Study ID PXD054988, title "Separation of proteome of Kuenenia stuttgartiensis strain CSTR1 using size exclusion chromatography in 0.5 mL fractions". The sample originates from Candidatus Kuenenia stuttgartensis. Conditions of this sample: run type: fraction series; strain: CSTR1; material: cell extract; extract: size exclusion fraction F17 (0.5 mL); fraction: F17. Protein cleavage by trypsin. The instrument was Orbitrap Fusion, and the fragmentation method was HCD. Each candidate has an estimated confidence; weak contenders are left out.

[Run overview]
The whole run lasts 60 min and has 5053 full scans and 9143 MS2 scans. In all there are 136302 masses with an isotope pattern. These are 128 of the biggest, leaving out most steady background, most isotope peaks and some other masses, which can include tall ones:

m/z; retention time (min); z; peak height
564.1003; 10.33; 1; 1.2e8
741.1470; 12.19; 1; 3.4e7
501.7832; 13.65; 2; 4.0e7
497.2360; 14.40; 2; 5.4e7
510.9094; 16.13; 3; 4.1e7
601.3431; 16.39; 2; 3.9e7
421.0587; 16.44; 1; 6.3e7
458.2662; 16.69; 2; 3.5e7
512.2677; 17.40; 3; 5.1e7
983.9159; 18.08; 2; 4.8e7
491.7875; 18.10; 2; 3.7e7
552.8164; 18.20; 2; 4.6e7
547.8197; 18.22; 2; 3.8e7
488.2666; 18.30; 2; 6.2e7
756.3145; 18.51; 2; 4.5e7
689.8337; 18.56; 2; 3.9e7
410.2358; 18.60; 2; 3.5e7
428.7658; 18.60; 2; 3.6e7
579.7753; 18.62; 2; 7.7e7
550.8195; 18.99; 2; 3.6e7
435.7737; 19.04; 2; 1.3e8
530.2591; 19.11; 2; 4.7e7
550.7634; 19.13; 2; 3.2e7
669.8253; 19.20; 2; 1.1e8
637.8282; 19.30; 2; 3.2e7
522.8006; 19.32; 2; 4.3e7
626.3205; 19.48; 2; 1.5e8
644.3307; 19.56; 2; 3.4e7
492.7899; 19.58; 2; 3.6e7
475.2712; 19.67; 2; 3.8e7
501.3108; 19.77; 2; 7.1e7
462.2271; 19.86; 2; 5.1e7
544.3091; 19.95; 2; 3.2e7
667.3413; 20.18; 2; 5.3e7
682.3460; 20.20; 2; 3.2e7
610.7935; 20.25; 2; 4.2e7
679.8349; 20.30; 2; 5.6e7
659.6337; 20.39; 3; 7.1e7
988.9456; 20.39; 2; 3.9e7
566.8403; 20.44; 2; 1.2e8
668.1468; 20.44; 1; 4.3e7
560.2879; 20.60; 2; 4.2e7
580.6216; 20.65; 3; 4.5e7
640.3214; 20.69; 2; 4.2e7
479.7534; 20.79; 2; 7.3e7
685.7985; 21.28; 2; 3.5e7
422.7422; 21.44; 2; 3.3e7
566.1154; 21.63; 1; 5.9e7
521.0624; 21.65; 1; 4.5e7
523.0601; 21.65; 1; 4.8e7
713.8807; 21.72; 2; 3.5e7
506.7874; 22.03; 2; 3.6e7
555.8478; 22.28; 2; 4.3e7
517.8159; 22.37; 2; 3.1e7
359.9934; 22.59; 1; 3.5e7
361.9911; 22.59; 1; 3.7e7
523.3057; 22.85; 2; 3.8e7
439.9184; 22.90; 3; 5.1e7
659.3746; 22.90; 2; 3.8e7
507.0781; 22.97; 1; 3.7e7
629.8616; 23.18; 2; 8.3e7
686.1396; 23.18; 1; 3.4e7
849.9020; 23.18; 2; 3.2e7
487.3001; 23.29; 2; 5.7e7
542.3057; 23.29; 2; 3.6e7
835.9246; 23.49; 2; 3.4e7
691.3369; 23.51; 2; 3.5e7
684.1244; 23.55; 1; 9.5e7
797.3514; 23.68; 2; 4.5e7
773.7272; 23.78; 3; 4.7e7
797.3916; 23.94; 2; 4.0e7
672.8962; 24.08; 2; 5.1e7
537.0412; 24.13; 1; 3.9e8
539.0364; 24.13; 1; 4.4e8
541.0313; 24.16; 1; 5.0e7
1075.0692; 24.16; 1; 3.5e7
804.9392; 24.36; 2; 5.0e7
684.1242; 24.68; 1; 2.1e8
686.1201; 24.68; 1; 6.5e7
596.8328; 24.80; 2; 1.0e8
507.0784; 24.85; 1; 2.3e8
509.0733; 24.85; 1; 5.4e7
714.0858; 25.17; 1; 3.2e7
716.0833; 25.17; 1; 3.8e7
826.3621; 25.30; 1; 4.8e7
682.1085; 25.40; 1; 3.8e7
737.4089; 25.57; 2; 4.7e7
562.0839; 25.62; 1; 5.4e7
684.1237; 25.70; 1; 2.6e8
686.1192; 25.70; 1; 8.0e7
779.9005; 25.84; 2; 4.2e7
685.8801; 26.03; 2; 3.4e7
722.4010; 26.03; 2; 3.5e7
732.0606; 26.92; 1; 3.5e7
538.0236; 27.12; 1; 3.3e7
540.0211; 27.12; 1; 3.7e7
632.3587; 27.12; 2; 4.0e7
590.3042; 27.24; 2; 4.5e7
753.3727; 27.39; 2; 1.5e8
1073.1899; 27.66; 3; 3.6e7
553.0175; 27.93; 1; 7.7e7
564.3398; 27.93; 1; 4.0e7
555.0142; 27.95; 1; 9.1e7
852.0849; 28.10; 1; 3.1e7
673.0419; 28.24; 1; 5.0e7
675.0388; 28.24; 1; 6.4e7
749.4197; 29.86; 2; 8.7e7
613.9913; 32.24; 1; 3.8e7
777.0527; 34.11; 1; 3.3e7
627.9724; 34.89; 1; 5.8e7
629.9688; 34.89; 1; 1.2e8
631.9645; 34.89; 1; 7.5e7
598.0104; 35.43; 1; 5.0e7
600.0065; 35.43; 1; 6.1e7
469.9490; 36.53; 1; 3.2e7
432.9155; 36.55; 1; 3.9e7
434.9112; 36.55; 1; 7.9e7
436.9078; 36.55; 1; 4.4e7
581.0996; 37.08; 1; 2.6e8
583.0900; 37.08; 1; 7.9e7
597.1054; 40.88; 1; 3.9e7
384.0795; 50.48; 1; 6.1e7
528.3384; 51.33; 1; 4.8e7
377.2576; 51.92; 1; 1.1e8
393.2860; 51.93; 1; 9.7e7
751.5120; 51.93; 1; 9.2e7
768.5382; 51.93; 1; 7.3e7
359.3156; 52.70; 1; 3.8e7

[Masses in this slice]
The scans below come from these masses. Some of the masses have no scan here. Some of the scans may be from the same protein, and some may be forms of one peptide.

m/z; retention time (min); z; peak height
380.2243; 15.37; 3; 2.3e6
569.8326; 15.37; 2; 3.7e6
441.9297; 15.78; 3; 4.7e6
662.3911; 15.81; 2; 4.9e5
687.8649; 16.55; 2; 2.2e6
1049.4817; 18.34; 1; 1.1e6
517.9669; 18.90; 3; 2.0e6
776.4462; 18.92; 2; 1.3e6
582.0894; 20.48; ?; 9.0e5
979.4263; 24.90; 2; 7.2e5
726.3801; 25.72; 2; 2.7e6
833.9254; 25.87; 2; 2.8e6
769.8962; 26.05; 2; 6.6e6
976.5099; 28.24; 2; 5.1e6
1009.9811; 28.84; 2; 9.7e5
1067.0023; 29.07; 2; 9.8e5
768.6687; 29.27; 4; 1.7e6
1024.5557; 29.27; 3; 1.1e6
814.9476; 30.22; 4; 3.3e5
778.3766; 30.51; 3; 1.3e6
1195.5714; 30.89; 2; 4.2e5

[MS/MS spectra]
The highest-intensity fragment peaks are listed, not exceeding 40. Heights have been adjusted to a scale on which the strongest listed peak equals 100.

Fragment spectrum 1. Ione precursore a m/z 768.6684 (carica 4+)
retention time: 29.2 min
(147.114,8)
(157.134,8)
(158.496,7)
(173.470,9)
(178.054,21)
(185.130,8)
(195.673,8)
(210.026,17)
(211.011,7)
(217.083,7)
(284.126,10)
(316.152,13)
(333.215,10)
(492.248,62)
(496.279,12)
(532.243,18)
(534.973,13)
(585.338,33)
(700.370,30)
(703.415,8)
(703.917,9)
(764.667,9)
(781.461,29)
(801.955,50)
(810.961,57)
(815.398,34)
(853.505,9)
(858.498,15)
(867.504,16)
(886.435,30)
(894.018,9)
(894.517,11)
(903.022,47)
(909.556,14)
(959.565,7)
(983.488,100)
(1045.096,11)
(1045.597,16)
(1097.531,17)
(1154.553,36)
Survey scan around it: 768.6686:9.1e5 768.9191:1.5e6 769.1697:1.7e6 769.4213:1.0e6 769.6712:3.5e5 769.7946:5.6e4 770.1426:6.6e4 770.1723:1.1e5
Fragment matches:
| m/z | ion |
|---|---|
| 147.114 | y1 +K |
| 333.215 | y3 +SV |
| 496.279 | y4 +Y |
| 700.370 | y6 +GF |
| 815.398 | y7 +D |
| 886.435 | y8 +A |
| 983.488 | y9 +P |
| 492.248 | y9 2+ |
| 1097.531 | y10 +N |
| 1154.553 | y11 +G |
| 217.083 | b2 +TD |
| 316.152 | b3 +V |
| 585.338 | b5 +IR |
| 781.461 | b7 +PV |
| 909.556 | b8 +K |
| 703.415 | b13 2+ |
| 810.961 | b15 2+ +QS |
| 867.504 | b16 2+ +I |
| 903.022 | b17 2+ +A |
| 959.565 | b18 2+ +I |
| 1045.096 | b20 2+ +GN |
| 801.955 | b15-H2O 2+ |
| 858.498 | b16-H2O 2+ |
| 894.018 | b17-H2O 2+ |
| 894.517 | b17-NH3 2+ |
| 157.134 | int(IA-CO) |
| 185.130 | int(IA) |
| 284.126 | int(PAD) |
| 703.917 | b13 2+ M+1 |
| 1045.597 | b20 2+ M+1 |
Proposed peptide: TDVIRPVKPNTIAQSIAIGNPADGFYSVK, probability 99%

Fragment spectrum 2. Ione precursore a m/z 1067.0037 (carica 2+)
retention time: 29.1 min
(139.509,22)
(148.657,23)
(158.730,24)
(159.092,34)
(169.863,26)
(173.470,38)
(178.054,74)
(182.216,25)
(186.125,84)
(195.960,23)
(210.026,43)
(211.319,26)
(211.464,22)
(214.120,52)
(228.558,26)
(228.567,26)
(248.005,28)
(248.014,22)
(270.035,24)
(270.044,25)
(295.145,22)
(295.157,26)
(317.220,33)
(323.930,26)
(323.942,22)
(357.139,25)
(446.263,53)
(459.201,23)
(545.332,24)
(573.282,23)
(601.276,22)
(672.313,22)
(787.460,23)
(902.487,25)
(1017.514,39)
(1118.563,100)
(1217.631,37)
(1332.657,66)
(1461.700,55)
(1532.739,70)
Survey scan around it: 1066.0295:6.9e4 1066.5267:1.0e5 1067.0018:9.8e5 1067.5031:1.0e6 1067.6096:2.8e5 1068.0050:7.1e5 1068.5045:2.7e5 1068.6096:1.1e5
Fragment matches:
| m/z | ion |
|---|---|
| 317.220 | y3 +GIK |
| 446.263 | y4 +E |
| 545.332 | y5 +V |
| 787.460 | y7 +EL |
| 902.487 | y8 +D |
| 1017.514 | y9 +D |
| 1118.563 | y10 +T |
| 1217.631 | y11 +V |
| 1332.657 | y12 +D |
| 1461.700 | y13 +E |
| 1532.739 | y14 +A |
| 214.120 | b2 +NV |
| 601.276 | b6 |
| 672.313 | b7 +A |
| 186.125 | a2 |
| 573.282 | a6 |
| 159.092 | imm W |
Proposed peptide: NVSGGWAEDVTDDELVEGIK, probability 99%

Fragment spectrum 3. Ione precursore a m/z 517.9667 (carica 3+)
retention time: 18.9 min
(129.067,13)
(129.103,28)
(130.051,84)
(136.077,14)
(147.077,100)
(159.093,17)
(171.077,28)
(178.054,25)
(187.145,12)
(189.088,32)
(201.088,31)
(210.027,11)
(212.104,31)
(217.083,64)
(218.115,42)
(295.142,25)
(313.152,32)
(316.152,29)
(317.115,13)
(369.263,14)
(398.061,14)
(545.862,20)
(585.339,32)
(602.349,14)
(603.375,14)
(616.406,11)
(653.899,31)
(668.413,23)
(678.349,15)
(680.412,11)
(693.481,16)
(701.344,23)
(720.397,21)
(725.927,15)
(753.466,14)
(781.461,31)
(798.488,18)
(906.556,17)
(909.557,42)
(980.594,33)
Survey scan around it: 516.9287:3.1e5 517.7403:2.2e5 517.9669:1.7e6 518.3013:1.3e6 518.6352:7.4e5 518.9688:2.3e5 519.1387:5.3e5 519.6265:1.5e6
Relative to scan 1, the neutral mass is about 1519.77 Da lighter. Shared peaks include scan 1's b2, b3, b5, b7 and b8.
Fragment matches:
| m/z | ion |
|---|---|
| 147.077 | y1 +Q |
| 218.115 | y2 +A |
| 668.413 | y12 2+ |
| 725.927 | y13 2+ +D |
| 217.083 | b2 +TD |
| 316.152 | b3 +V |
| 585.339 | b5 +IR |
| 781.461 | b7 +PV |
| 909.557 | b8 +K |
| 129.067 | y1-H2O |
| 130.051 | y1-NH3 |
| 201.088 | y2-NH3 |
| 602.349 | b11-H2O 2+ |
| 189.088 | a2 |
| 753.466 | a7 |
| 212.104 | int(PN) |
| 295.142 | int(PNT-H2O) |
| 313.152 | int(PNT) |
| 369.263 | int(VIR) |
Proposed peptide: TDVIRPVKPNTIAQ, probability 99%

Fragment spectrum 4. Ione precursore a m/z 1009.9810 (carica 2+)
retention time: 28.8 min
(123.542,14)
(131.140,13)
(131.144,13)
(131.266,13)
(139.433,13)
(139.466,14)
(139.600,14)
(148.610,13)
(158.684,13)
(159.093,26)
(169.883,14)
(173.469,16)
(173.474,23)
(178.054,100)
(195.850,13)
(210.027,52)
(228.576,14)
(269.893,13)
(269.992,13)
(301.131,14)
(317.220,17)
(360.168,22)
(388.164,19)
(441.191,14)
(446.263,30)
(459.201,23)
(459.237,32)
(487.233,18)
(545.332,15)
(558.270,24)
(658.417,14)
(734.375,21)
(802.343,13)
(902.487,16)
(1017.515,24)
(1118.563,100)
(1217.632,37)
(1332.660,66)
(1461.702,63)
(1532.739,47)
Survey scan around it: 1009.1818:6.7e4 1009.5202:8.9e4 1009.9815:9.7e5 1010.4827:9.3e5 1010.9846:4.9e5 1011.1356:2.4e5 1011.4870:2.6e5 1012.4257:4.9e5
Relative to scan 2, this peptide measures about 114.05 Da lighter. Shared peaks include scan 2's y5, y8, y9, y10, y11, y12, y13 and y14. Shifted by that mass: scan 2's b6 to 487.233 (b5 here), b7 to 558.270 (b6 here).
Fragment matches:
| m/z | ion |
|---|---|
| 317.220 | y3 +GIK |
| 446.263 | y4 +E |
| 545.332 | y5 +V |
| 658.417 | y6 +L |
| 902.487 | y8 +DE |
| 1017.515 | y9 +D |
| 1118.563 | y10 +T |
| 1217.632 | y11 +V |
| 1332.660 | y12 +D |
| 1461.702 | y13 +E |
| 1532.739 | y14 +A |
| 487.233 | b5 |
| 558.270 | b6 +A |
| 802.343 | b8 +ED |
| 459.237 | a5 |
| 301.131 | int(GGW) |
| 388.164 | int(SGGW) |
| 159.093 | imm W |
Proposed peptide: VSGGWAEDVTDDELVEGIK, probability 99%

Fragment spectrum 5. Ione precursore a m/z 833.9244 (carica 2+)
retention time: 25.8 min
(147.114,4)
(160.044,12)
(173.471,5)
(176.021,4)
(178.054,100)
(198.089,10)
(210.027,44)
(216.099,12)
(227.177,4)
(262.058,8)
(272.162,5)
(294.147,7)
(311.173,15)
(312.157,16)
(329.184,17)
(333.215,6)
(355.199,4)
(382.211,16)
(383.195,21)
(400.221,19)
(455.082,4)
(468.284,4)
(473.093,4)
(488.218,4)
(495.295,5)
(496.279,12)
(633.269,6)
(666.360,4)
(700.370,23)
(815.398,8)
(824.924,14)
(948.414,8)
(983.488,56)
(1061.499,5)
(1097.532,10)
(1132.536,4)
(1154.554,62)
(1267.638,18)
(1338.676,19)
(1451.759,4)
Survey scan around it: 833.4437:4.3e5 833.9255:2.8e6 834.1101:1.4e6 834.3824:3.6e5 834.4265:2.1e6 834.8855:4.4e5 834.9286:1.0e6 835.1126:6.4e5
Compared with scan 1, this peptide measures about 1404.81 Da lighter. The peaks in common include that scan's y1, y3, y4, y6, y7, y9, y10 and y11.
Fragment matches:
| m/z | ion |
|---|---|
| 147.114 | y1 +K |
| 333.215 | y3 +SV |
| 496.279 | y4 +Y |
| 700.370 | y6 +GF |
| 815.398 | y7 +D |
| 983.488 | y9 +PA |
| 1097.532 | y10 +N |
| 1154.554 | y11 +G |
| 1267.638 | y12 +I |
| 1338.676 | y13 +A |
| 1451.759 | y14 +I |
| 216.099 | b2 +QS |
| 329.184 | b3 +I |
| 400.221 | b4 +A |
| 198.089 | b2-H2O |
| 311.173 | b3-H2O |
| 312.157 | b3-NH3 |
| 382.211 | b4-H2O |
| 383.195 | b4-NH3 |
| 495.295 | b5-H2O |
| 666.360 | b7-H2O |
| 824.924 | precursor-H2O 2+ |
| 272.162 | int(SIA) |
| 488.218 | int(PADGF) |
Proposed peptide: QSIAIGNPADGFYSVK, probability 99%

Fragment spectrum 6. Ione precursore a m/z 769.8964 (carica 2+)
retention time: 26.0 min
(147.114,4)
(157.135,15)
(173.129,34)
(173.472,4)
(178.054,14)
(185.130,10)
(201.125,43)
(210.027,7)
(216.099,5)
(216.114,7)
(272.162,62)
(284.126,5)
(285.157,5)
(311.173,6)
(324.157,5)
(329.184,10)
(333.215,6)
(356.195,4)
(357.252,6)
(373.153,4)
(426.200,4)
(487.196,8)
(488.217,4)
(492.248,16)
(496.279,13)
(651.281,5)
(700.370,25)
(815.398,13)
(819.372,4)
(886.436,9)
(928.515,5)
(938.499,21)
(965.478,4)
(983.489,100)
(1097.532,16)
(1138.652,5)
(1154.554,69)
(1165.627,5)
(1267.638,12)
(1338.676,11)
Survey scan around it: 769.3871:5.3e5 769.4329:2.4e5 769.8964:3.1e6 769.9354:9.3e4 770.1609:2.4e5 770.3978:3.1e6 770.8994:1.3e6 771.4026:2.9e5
Relative to scan 5, this peptide measures about 128.06 Da lighter. The peaks in common include scan 5's y4, y6, y7, y9, y10, y11, y12 and y13. Shifted by that mass: that scan's b3 to 201.125 (b2 here), b4 to 272.162 (b3 here).
Fragment matches:
| m/z | ion |
|---|---|
| 147.114 | y1 +K |
| 333.215 | y3 +SV |
| 496.279 | y4 +Y |
| 700.370 | y6 +GF |
| 815.398 | y7 +D |
| 886.436 | y8 +A |
| 983.489 | y9 +P |
| 492.248 | y9 2+ |
| 1097.532 | y10 +N |
| 1154.554 | y11 +G |
| 1267.638 | y12 +I |
| 1338.676 | y13 +A |
| 201.125 | b2 +SI |
| 272.162 | b3 +A |
| 965.478 | y9-H2O |
| 173.129 | a2 |
| 157.135 | int(IA-CO) |
| 185.130 | int(IA) |
| 284.126 | int(PAD) |
| 285.157 | int(IGN) |
| 356.195 | int(AIGN) |
| 488.217 | int(PADGF) |
| 651.281 | int(PADGFY) |
Proposed peptide: SIAIGNPADGFYSVK, probability 99%

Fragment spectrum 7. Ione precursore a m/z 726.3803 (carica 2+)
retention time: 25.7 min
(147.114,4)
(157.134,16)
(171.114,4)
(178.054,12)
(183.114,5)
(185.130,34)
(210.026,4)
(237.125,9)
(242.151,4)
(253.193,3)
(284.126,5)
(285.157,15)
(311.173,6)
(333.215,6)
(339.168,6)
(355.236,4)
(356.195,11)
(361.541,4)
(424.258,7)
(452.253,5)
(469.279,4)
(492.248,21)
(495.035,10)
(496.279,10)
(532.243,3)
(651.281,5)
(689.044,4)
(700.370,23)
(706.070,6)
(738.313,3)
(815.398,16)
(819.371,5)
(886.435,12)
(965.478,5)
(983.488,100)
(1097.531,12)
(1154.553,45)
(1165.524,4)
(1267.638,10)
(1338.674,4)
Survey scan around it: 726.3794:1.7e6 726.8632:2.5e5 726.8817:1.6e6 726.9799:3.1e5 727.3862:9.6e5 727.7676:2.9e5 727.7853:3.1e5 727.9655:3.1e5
Against scan 6, the neutral mass is about 87.03 Da lighter. Shared peaks include that scan's y7, y8, y9, y9 2+, y10, y11, y12 and y13. Moved by the same mass: scan 6's b3 to 185.130 (b2 here).
Fragment matches:
| m/z | ion |
|---|---|
| 147.114 | y1 +K |
| 333.215 | y3 +SV |
| 496.279 | y4 +Y |
| 700.370 | y6 +GF |
| 815.398 | y7 +D |
| 886.435 | y8 +A |
| 983.488 | y9 +P |
| 492.248 | y9 2+ |
| 1097.531 | y10 +N |
| 1154.553 | y11 +G |
| 1267.638 | y12 +I |
| 1338.674 | y13 +A |
| 185.130 | b2 +IA |
| 355.236 | b4 +IG |
| 469.279 | b5 +N |
| 965.478 | y9-H2O |
| 452.253 | b5-NH3 |
| 157.134 | a2 |
| 171.114 | int(IG) |
| 242.151 | int(AIG) |
| 284.126 | int(PAD) |
| 285.157 | int(IGN) |
| 356.195 | int(AIGN) |
| 651.281 | int(PADGFY) |
Proposed peptide: IAIGNPADGFYSVK, probability 99%

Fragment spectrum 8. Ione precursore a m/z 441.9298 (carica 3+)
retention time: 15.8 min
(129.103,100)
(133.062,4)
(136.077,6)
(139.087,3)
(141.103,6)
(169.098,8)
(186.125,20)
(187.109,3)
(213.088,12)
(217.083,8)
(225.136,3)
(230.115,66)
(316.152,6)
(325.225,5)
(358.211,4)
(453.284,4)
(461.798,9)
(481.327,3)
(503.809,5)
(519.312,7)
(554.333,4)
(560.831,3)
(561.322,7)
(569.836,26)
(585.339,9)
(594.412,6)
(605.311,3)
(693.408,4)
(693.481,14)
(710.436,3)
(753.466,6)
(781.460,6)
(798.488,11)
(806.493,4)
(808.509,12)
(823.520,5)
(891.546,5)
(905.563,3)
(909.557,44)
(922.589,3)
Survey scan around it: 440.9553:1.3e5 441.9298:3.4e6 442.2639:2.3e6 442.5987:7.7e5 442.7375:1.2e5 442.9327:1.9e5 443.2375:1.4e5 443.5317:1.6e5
Fragment matches:
| m/z | ion |
|---|---|
| 133.062 | y1 +N |
| 230.115 | y2 +P |
| 358.211 | y3 +K |
| 554.333 | y5 +PV |
| 710.436 | y6 +R |
| 823.520 | y7 +I |
| 922.589 | y8 +V |
| 461.798 | y8 2+ |
| 519.312 | y9 2+ +D |
| 569.836 | y10 2+ +T |
| 186.125 | b2 +GK |
| 213.088 | y2-NH3 |
| 693.408 | y6-NH3 |
| 806.493 | y7-NH3 |
| 905.563 | y8-NH3 |
| 453.284 | y8-NH3 2+ |
| 560.831 | y10-H2O 2+ |
| 561.322 | y10-NH3 2+ |
| 169.098 | b2-NH3 |
| 217.083 | int(TD) |
| 316.152 | int(TDV) |
| 325.225 | int(PVK) |
| 481.327 | int(RPVK) |
Proposed peptide: GKTDVIRPVKPN, probability 99%

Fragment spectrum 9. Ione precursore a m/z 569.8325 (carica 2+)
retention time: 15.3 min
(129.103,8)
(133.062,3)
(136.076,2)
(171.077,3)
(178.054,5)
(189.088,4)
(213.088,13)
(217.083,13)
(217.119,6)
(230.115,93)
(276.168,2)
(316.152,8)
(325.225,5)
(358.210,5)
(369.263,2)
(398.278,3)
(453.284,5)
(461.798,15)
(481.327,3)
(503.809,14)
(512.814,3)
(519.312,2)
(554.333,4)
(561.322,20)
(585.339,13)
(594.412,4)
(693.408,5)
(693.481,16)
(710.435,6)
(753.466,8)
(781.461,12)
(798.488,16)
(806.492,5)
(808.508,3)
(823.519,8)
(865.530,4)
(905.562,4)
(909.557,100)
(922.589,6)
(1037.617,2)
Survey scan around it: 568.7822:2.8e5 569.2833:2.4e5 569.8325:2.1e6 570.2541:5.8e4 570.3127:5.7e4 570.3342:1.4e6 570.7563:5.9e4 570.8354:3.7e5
Relative to scan 8, the neutral mass is about 185.12 Da lighter. The peaks in common include scan 8's y2, y3, y5, y6, y7, y8, y8 2+ and y9 2+.
Fragment matches:
| m/z | ion |
|---|---|
| 133.062 | y1 +N |
| 230.115 | y2 +P |
| 358.210 | y3 +K |
| 554.333 | y5 +PV |
| 710.435 | y6 +R |
| 823.519 | y7 +I |
| 922.589 | y8 +V |
| 461.798 | y8 2+ |
| 1037.617 | y9 +D |
| 519.312 | y9 2+ |
| 217.083 | b2 +TD |
| 316.152 | b3 +V |
| 585.339 | b5 +IR |
| 781.461 | b7 +PV |
| 909.557 | b8 +K |
| 503.809 | b9 2+ +P |
| 213.088 | y2-NH3 |
| 693.408 | y6-NH3 |
| 806.492 | y7-NH3 |
| 905.562 | y8-NH3 |
| 453.284 | y8-NH3 2+ |
| 189.088 | a2 |
| 753.466 | a7 |
| 561.322 | precursor-NH3 2+ |
| 325.225 | int(PVK) |
| 369.263 | int(VIR) |
| 481.327 | int(RPVK) |
Proposed peptide: TDVIRPVKPN, probability 99%

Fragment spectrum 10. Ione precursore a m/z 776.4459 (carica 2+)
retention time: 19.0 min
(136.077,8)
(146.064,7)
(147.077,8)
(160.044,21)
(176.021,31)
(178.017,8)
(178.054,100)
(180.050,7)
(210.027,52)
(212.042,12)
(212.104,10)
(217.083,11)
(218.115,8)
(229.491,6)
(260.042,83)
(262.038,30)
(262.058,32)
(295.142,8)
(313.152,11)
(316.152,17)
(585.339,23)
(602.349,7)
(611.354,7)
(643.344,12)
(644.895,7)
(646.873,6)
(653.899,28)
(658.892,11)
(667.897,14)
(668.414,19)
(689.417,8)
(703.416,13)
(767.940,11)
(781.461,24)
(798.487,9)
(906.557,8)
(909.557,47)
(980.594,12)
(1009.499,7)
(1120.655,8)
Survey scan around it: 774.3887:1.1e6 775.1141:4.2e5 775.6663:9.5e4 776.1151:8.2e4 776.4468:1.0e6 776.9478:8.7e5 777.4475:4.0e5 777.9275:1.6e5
The same neutral mass as scan 3, at another charge and at about the same time. Recurring here: that scan's b2, b3, b5, b7, b8, y1, y2 and y12 2+.
Fragment matches:
| m/z | ion |
|---|---|
| 147.077 | y1 +Q |
| 218.115 | y2 +A |
| 643.344 | y6 |
| 668.414 | y12 2+ |
| 217.083 | b2 +TD |
| 316.152 | b3 +V |
| 585.339 | b5 +IR |
| 781.461 | b7 +PV |
| 909.557 | b8 +K |
| 1120.655 | b10 +PN |
| 611.354 | b11 2+ +T |
| 667.897 | b12 2+ +I |
| 703.416 | b13 2+ +A |
| 602.349 | b11-H2O 2+ |
| 658.892 | b12-H2O 2+ |
| 767.940 | precursor-NH3 2+ |
| 295.142 | int(PNT-H2O) |
| 313.152 | int(PNT) |
Proposed peptide: TDVIRPVKPNTIAQ, probability 99%

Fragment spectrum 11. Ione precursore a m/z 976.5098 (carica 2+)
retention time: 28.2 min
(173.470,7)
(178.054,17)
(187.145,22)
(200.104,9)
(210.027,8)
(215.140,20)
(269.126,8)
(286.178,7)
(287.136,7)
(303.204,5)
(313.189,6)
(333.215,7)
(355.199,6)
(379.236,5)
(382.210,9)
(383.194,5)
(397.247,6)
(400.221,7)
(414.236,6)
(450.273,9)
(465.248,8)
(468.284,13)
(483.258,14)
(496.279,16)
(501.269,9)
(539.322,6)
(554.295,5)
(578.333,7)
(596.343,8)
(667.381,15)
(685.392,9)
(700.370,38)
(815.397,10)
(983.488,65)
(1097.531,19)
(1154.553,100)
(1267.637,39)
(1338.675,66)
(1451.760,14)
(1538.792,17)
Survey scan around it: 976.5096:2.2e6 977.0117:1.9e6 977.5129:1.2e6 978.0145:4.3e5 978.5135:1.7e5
Compared with scan 5, this peptide measures about 285.17 Da heavier. Shared peaks include scan 5's y6, y7, y9, y10, y11, y12, y13 and y14. Moved by the same mass: scan 5's b2 to 501.269 (b5 here), b4 to 685.392 (b7 here).
Fragment matches:
| m/z | ion |
|---|---|
| 333.215 | y3 +SVK |
| 496.279 | y4 +Y |
| 700.370 | y6 +GF |
| 815.397 | y7 +D |
| 983.488 | y9 +PA |
| 1097.531 | y10 +N |
| 1154.553 | y11 +G |
| 1267.637 | y12 +I |
| 1338.675 | y13 +A |
| 1451.760 | y14 +I |
| 1538.792 | y15 +S |
| 215.140 | b2 +TI |
| 286.178 | b3 +A |
| 414.236 | b4 +Q |
| 501.269 | b5 +S |
| 685.392 | b7 +IA |
| 483.258 | b5-H2O |
| 596.343 | b6-H2O |
| 667.381 | b7-H2O |
| 187.145 | a2 |
| 200.104 | int(AQ) |
| 269.126 | int(GNP) |
| 287.136 | int(AQS) |
| 313.189 | int(IAQ) |
| 382.210 | int(IGNP) |
| 400.221 | int(IAQS) |
Proposed peptide: TIAQSIAIGNPADGFYSVK, probability 99%

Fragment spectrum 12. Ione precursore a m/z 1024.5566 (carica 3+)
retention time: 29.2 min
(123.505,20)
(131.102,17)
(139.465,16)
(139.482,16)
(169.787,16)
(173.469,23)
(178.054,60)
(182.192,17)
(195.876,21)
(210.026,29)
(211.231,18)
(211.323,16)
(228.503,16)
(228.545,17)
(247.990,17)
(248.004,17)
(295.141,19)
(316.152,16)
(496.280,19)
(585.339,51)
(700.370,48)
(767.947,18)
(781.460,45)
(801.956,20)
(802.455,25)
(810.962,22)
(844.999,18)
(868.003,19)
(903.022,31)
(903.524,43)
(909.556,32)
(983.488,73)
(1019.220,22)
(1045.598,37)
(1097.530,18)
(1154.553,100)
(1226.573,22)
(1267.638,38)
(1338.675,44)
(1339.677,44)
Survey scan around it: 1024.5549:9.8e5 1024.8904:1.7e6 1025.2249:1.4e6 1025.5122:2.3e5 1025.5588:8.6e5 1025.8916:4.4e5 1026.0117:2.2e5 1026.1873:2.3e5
The same neutral mass as scan 1, at another charge and at about the same time. Recurring here: scan 1's b8, b15 2+, b17 2+, y4, y6, y9, y10 and y11.
Fragment matches:
| m/z | ion |
|---|---|
| 496.280 | y4 |
| 700.370 | y6 +GF |
| 983.488 | y9 +PAD |
| 1097.530 | y10 +N |
| 1154.553 | y11 +G |
| 1267.638 | y12 +I |
| 1338.675 | y13 +A |
| 316.152 | b3 +TDV |
| 585.339 | b5 +IR |
| 781.460 | b7 +PV |
| 909.556 | b8 +K |
| 810.962 | b15 2+ |
| 903.022 | b17 2+ +IA |
| 801.956 | b15-H2O 2+ |
| 802.455 | b15-NH3 2+ |
| 903.524 | b17 2+ M+1 |
| 1339.677 | y13 M+1 |
Proposed peptide: TDVIRPVKPNTIAQSIAIGNPADGFYSVK, probability 90%

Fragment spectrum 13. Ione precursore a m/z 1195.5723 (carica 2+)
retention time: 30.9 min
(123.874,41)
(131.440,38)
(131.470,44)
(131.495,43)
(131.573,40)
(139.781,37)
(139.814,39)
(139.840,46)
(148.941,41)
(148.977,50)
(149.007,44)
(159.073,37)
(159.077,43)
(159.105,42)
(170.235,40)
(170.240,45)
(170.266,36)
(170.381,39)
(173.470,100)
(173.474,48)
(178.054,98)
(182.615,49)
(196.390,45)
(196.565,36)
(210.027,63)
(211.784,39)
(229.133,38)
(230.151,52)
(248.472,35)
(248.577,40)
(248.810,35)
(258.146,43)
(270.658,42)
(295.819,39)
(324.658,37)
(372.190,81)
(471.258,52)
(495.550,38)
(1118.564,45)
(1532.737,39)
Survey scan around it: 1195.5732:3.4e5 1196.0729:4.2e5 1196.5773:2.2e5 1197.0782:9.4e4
Fragment matches:
| m/z | ion |
|---|---|
| 1118.564 | y10 |
| 1532.737 | y14 |
| 258.146 | b2 +[+57.0215]-SI |
| 372.190 | b3 +N |
| 471.258 | b4 +V |
| 230.151 | a2 |
Proposed peptide: [+57.0215]-SINVSGGWAEDVTDDELVEGIK, probability 40%; or another sequence or form, probability 60%

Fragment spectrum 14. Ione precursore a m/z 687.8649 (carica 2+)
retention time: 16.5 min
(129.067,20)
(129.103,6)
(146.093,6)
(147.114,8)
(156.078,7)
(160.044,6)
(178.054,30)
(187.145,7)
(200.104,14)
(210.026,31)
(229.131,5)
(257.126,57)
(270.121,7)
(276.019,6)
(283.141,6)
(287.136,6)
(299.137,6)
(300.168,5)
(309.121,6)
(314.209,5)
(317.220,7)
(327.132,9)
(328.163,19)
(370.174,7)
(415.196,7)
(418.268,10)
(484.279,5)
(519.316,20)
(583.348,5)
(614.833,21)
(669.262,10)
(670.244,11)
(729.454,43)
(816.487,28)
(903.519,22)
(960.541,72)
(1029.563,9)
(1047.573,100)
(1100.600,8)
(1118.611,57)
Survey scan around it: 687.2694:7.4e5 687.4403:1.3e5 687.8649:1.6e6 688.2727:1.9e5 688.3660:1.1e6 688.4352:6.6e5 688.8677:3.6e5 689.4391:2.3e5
Fragment matches:
| m/z | ion |
|---|---|
| 147.114 | y1 +K |
| 317.220 | y3 +AV |
| 418.268 | y4 +T |
| 519.316 | y5 +T |
| 729.454 | y7 +PI |
| 816.487 | y8 +S |
| 903.519 | y9 +S |
| 960.541 | y10 +G |
| 1047.573 | y11 +S |
| 1118.611 | y12 +A |
| 129.067 | b2 +GA |
| 257.126 | b3 +Q |
| 328.163 | b4 +A |
| 415.196 | b5 +S |
| 129.103 | y1-H2O |
| 1029.563 | y11-H2O |
| 1100.600 | y12-H2O |
| 614.833 | y13-H2O 2+ |
| 229.131 | a3 |
| 300.168 | a4 |
| 200.104 | int(AQ) |
| 287.136 | int(QAS) |
| 484.279 | int(PITTA) |
| 583.348 | int(PITTAV) |
Proposed peptide: GAQASGSSPITTAVK, probability 99%

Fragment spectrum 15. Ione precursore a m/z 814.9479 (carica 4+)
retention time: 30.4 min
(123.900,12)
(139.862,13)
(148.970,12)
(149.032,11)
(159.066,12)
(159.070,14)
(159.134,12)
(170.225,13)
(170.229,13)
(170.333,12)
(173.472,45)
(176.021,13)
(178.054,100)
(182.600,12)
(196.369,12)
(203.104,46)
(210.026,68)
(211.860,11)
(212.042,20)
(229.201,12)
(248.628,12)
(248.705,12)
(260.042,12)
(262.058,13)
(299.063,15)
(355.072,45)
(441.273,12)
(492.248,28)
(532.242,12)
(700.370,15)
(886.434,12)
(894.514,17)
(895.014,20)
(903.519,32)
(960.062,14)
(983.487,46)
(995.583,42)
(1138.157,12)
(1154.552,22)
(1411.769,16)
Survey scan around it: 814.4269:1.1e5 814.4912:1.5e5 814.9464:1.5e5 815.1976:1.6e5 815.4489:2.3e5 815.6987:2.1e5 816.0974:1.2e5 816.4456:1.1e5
Against scan 12, the neutral mass is about 185.11 Da heavier. The peaks in common include scan 12's y6, y9 and y11. Shifted by that mass, divided by the ion's charge: scan 12's b15 2+ to 903.519 (b17 2+ here), b17 2+ to 995.583 (b19 2+ here).
Fragment matches:
| m/z | ion |
|---|---|
| 700.370 | y6 |
| 886.434 | y8 +AD |
| 983.487 | y9 +P |
| 492.248 | y9 2+ |
| 1154.552 | y11 +GN |
| 903.519 | b17 2+ |
| 960.062 | b18 2+ +I |
| 995.583 | b19 2+ +A |
| 894.514 | b17-H2O 2+ |
| 895.014 | b17-NH3 2+ |
Proposed peptide: GKTDVIRPVKPNTIAQSIAIGNPADGFYSVK, probability 60%; or another sequence or form, probability 40%

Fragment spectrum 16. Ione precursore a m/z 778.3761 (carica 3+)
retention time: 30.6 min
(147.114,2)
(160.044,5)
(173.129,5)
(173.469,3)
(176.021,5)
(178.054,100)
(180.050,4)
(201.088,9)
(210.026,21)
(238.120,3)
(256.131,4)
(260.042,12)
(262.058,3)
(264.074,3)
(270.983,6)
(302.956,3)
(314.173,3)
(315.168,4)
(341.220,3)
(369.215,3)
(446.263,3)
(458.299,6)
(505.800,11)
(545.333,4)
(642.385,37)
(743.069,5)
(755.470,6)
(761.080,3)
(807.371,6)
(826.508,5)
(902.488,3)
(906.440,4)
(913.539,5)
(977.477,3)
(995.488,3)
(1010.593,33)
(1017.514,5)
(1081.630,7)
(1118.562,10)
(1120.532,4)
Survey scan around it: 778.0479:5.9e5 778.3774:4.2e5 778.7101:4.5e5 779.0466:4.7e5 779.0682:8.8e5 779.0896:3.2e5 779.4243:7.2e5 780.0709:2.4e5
Relative to scan 2, the neutral mass is about 200.11 Da heavier. Shared peaks include that scan's y4, y5, y8, y9 and y10.
Fragment matches:
| m/z | ion |
|---|---|
| 147.114 | y1 +K |
| 446.263 | y4 +EGI |
| 545.333 | y5 +V |
| 902.488 | y8 +DEL |
| 1017.514 | y9 +D |
| 1118.562 | y10 +T |
| 315.168 | b3 +SIN |
| 173.129 | a2 |
Proposed peptide: SINVSGGWAEDVTDDELVEGIK, probability 90%

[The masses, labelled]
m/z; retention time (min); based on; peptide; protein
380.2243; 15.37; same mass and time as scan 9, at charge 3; TDVIRPVKPN; thrC
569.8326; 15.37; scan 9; TDVIRPVKPN; thrC
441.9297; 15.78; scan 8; GKTDVIRPVKPN; thrC
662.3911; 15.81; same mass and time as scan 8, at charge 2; GKTDVIRPVKPN; thrC
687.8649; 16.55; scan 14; GAQASGSSPITTAVK; thrC
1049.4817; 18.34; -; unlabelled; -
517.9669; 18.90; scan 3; TDVIRPVKPNTIAQ; thrC
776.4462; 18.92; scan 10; TDVIRPVKPNTIAQ; thrC
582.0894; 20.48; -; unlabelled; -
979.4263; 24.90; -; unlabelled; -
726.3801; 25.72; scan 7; IAIGNPADGFYSVK; thrC
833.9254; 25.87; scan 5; QSIAIGNPADGFYSVK; thrC
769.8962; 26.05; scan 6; SIAIGNPADGFYSVK; thrC
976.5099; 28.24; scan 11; TIAQSIAIGNPADGFYSVK; thrC
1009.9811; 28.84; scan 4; VSGGWAEDVTDDELVEGIK; thrC
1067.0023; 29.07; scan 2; NVSGGWAEDVTDDELVEGIK; thrC
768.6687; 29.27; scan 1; TDVIRPVKPNTIAQSIAIGNPADGFYSVK; thrC
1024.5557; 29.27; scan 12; TDVIRPVKPNTIAQSIAIGNPADGFYSVK; thrC
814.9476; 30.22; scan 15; GKTDVIRPVKPNTIAQSIAIGNPADGFYSVK (uncertain); thrC, if the peptide is right
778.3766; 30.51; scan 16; SINVSGGWAEDVTDDELVEGIK; thrC
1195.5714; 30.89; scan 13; [+57.0215]-SINVSGGWAEDVTDDELVEGIK (only a guess); thrC, if the peptide is right

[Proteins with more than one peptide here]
- Scans 1, 2, 3, 4, 5, 6, 7, 8, 9, 10, 11, 12, 14 and 16: 12 peptides of Threonine synthase (thrC, Q1PUL7, Kuenenia stuttgartiensis). These scans cover residues 275-342 of its 422 residues. Scans 13 and 15 may belong here too.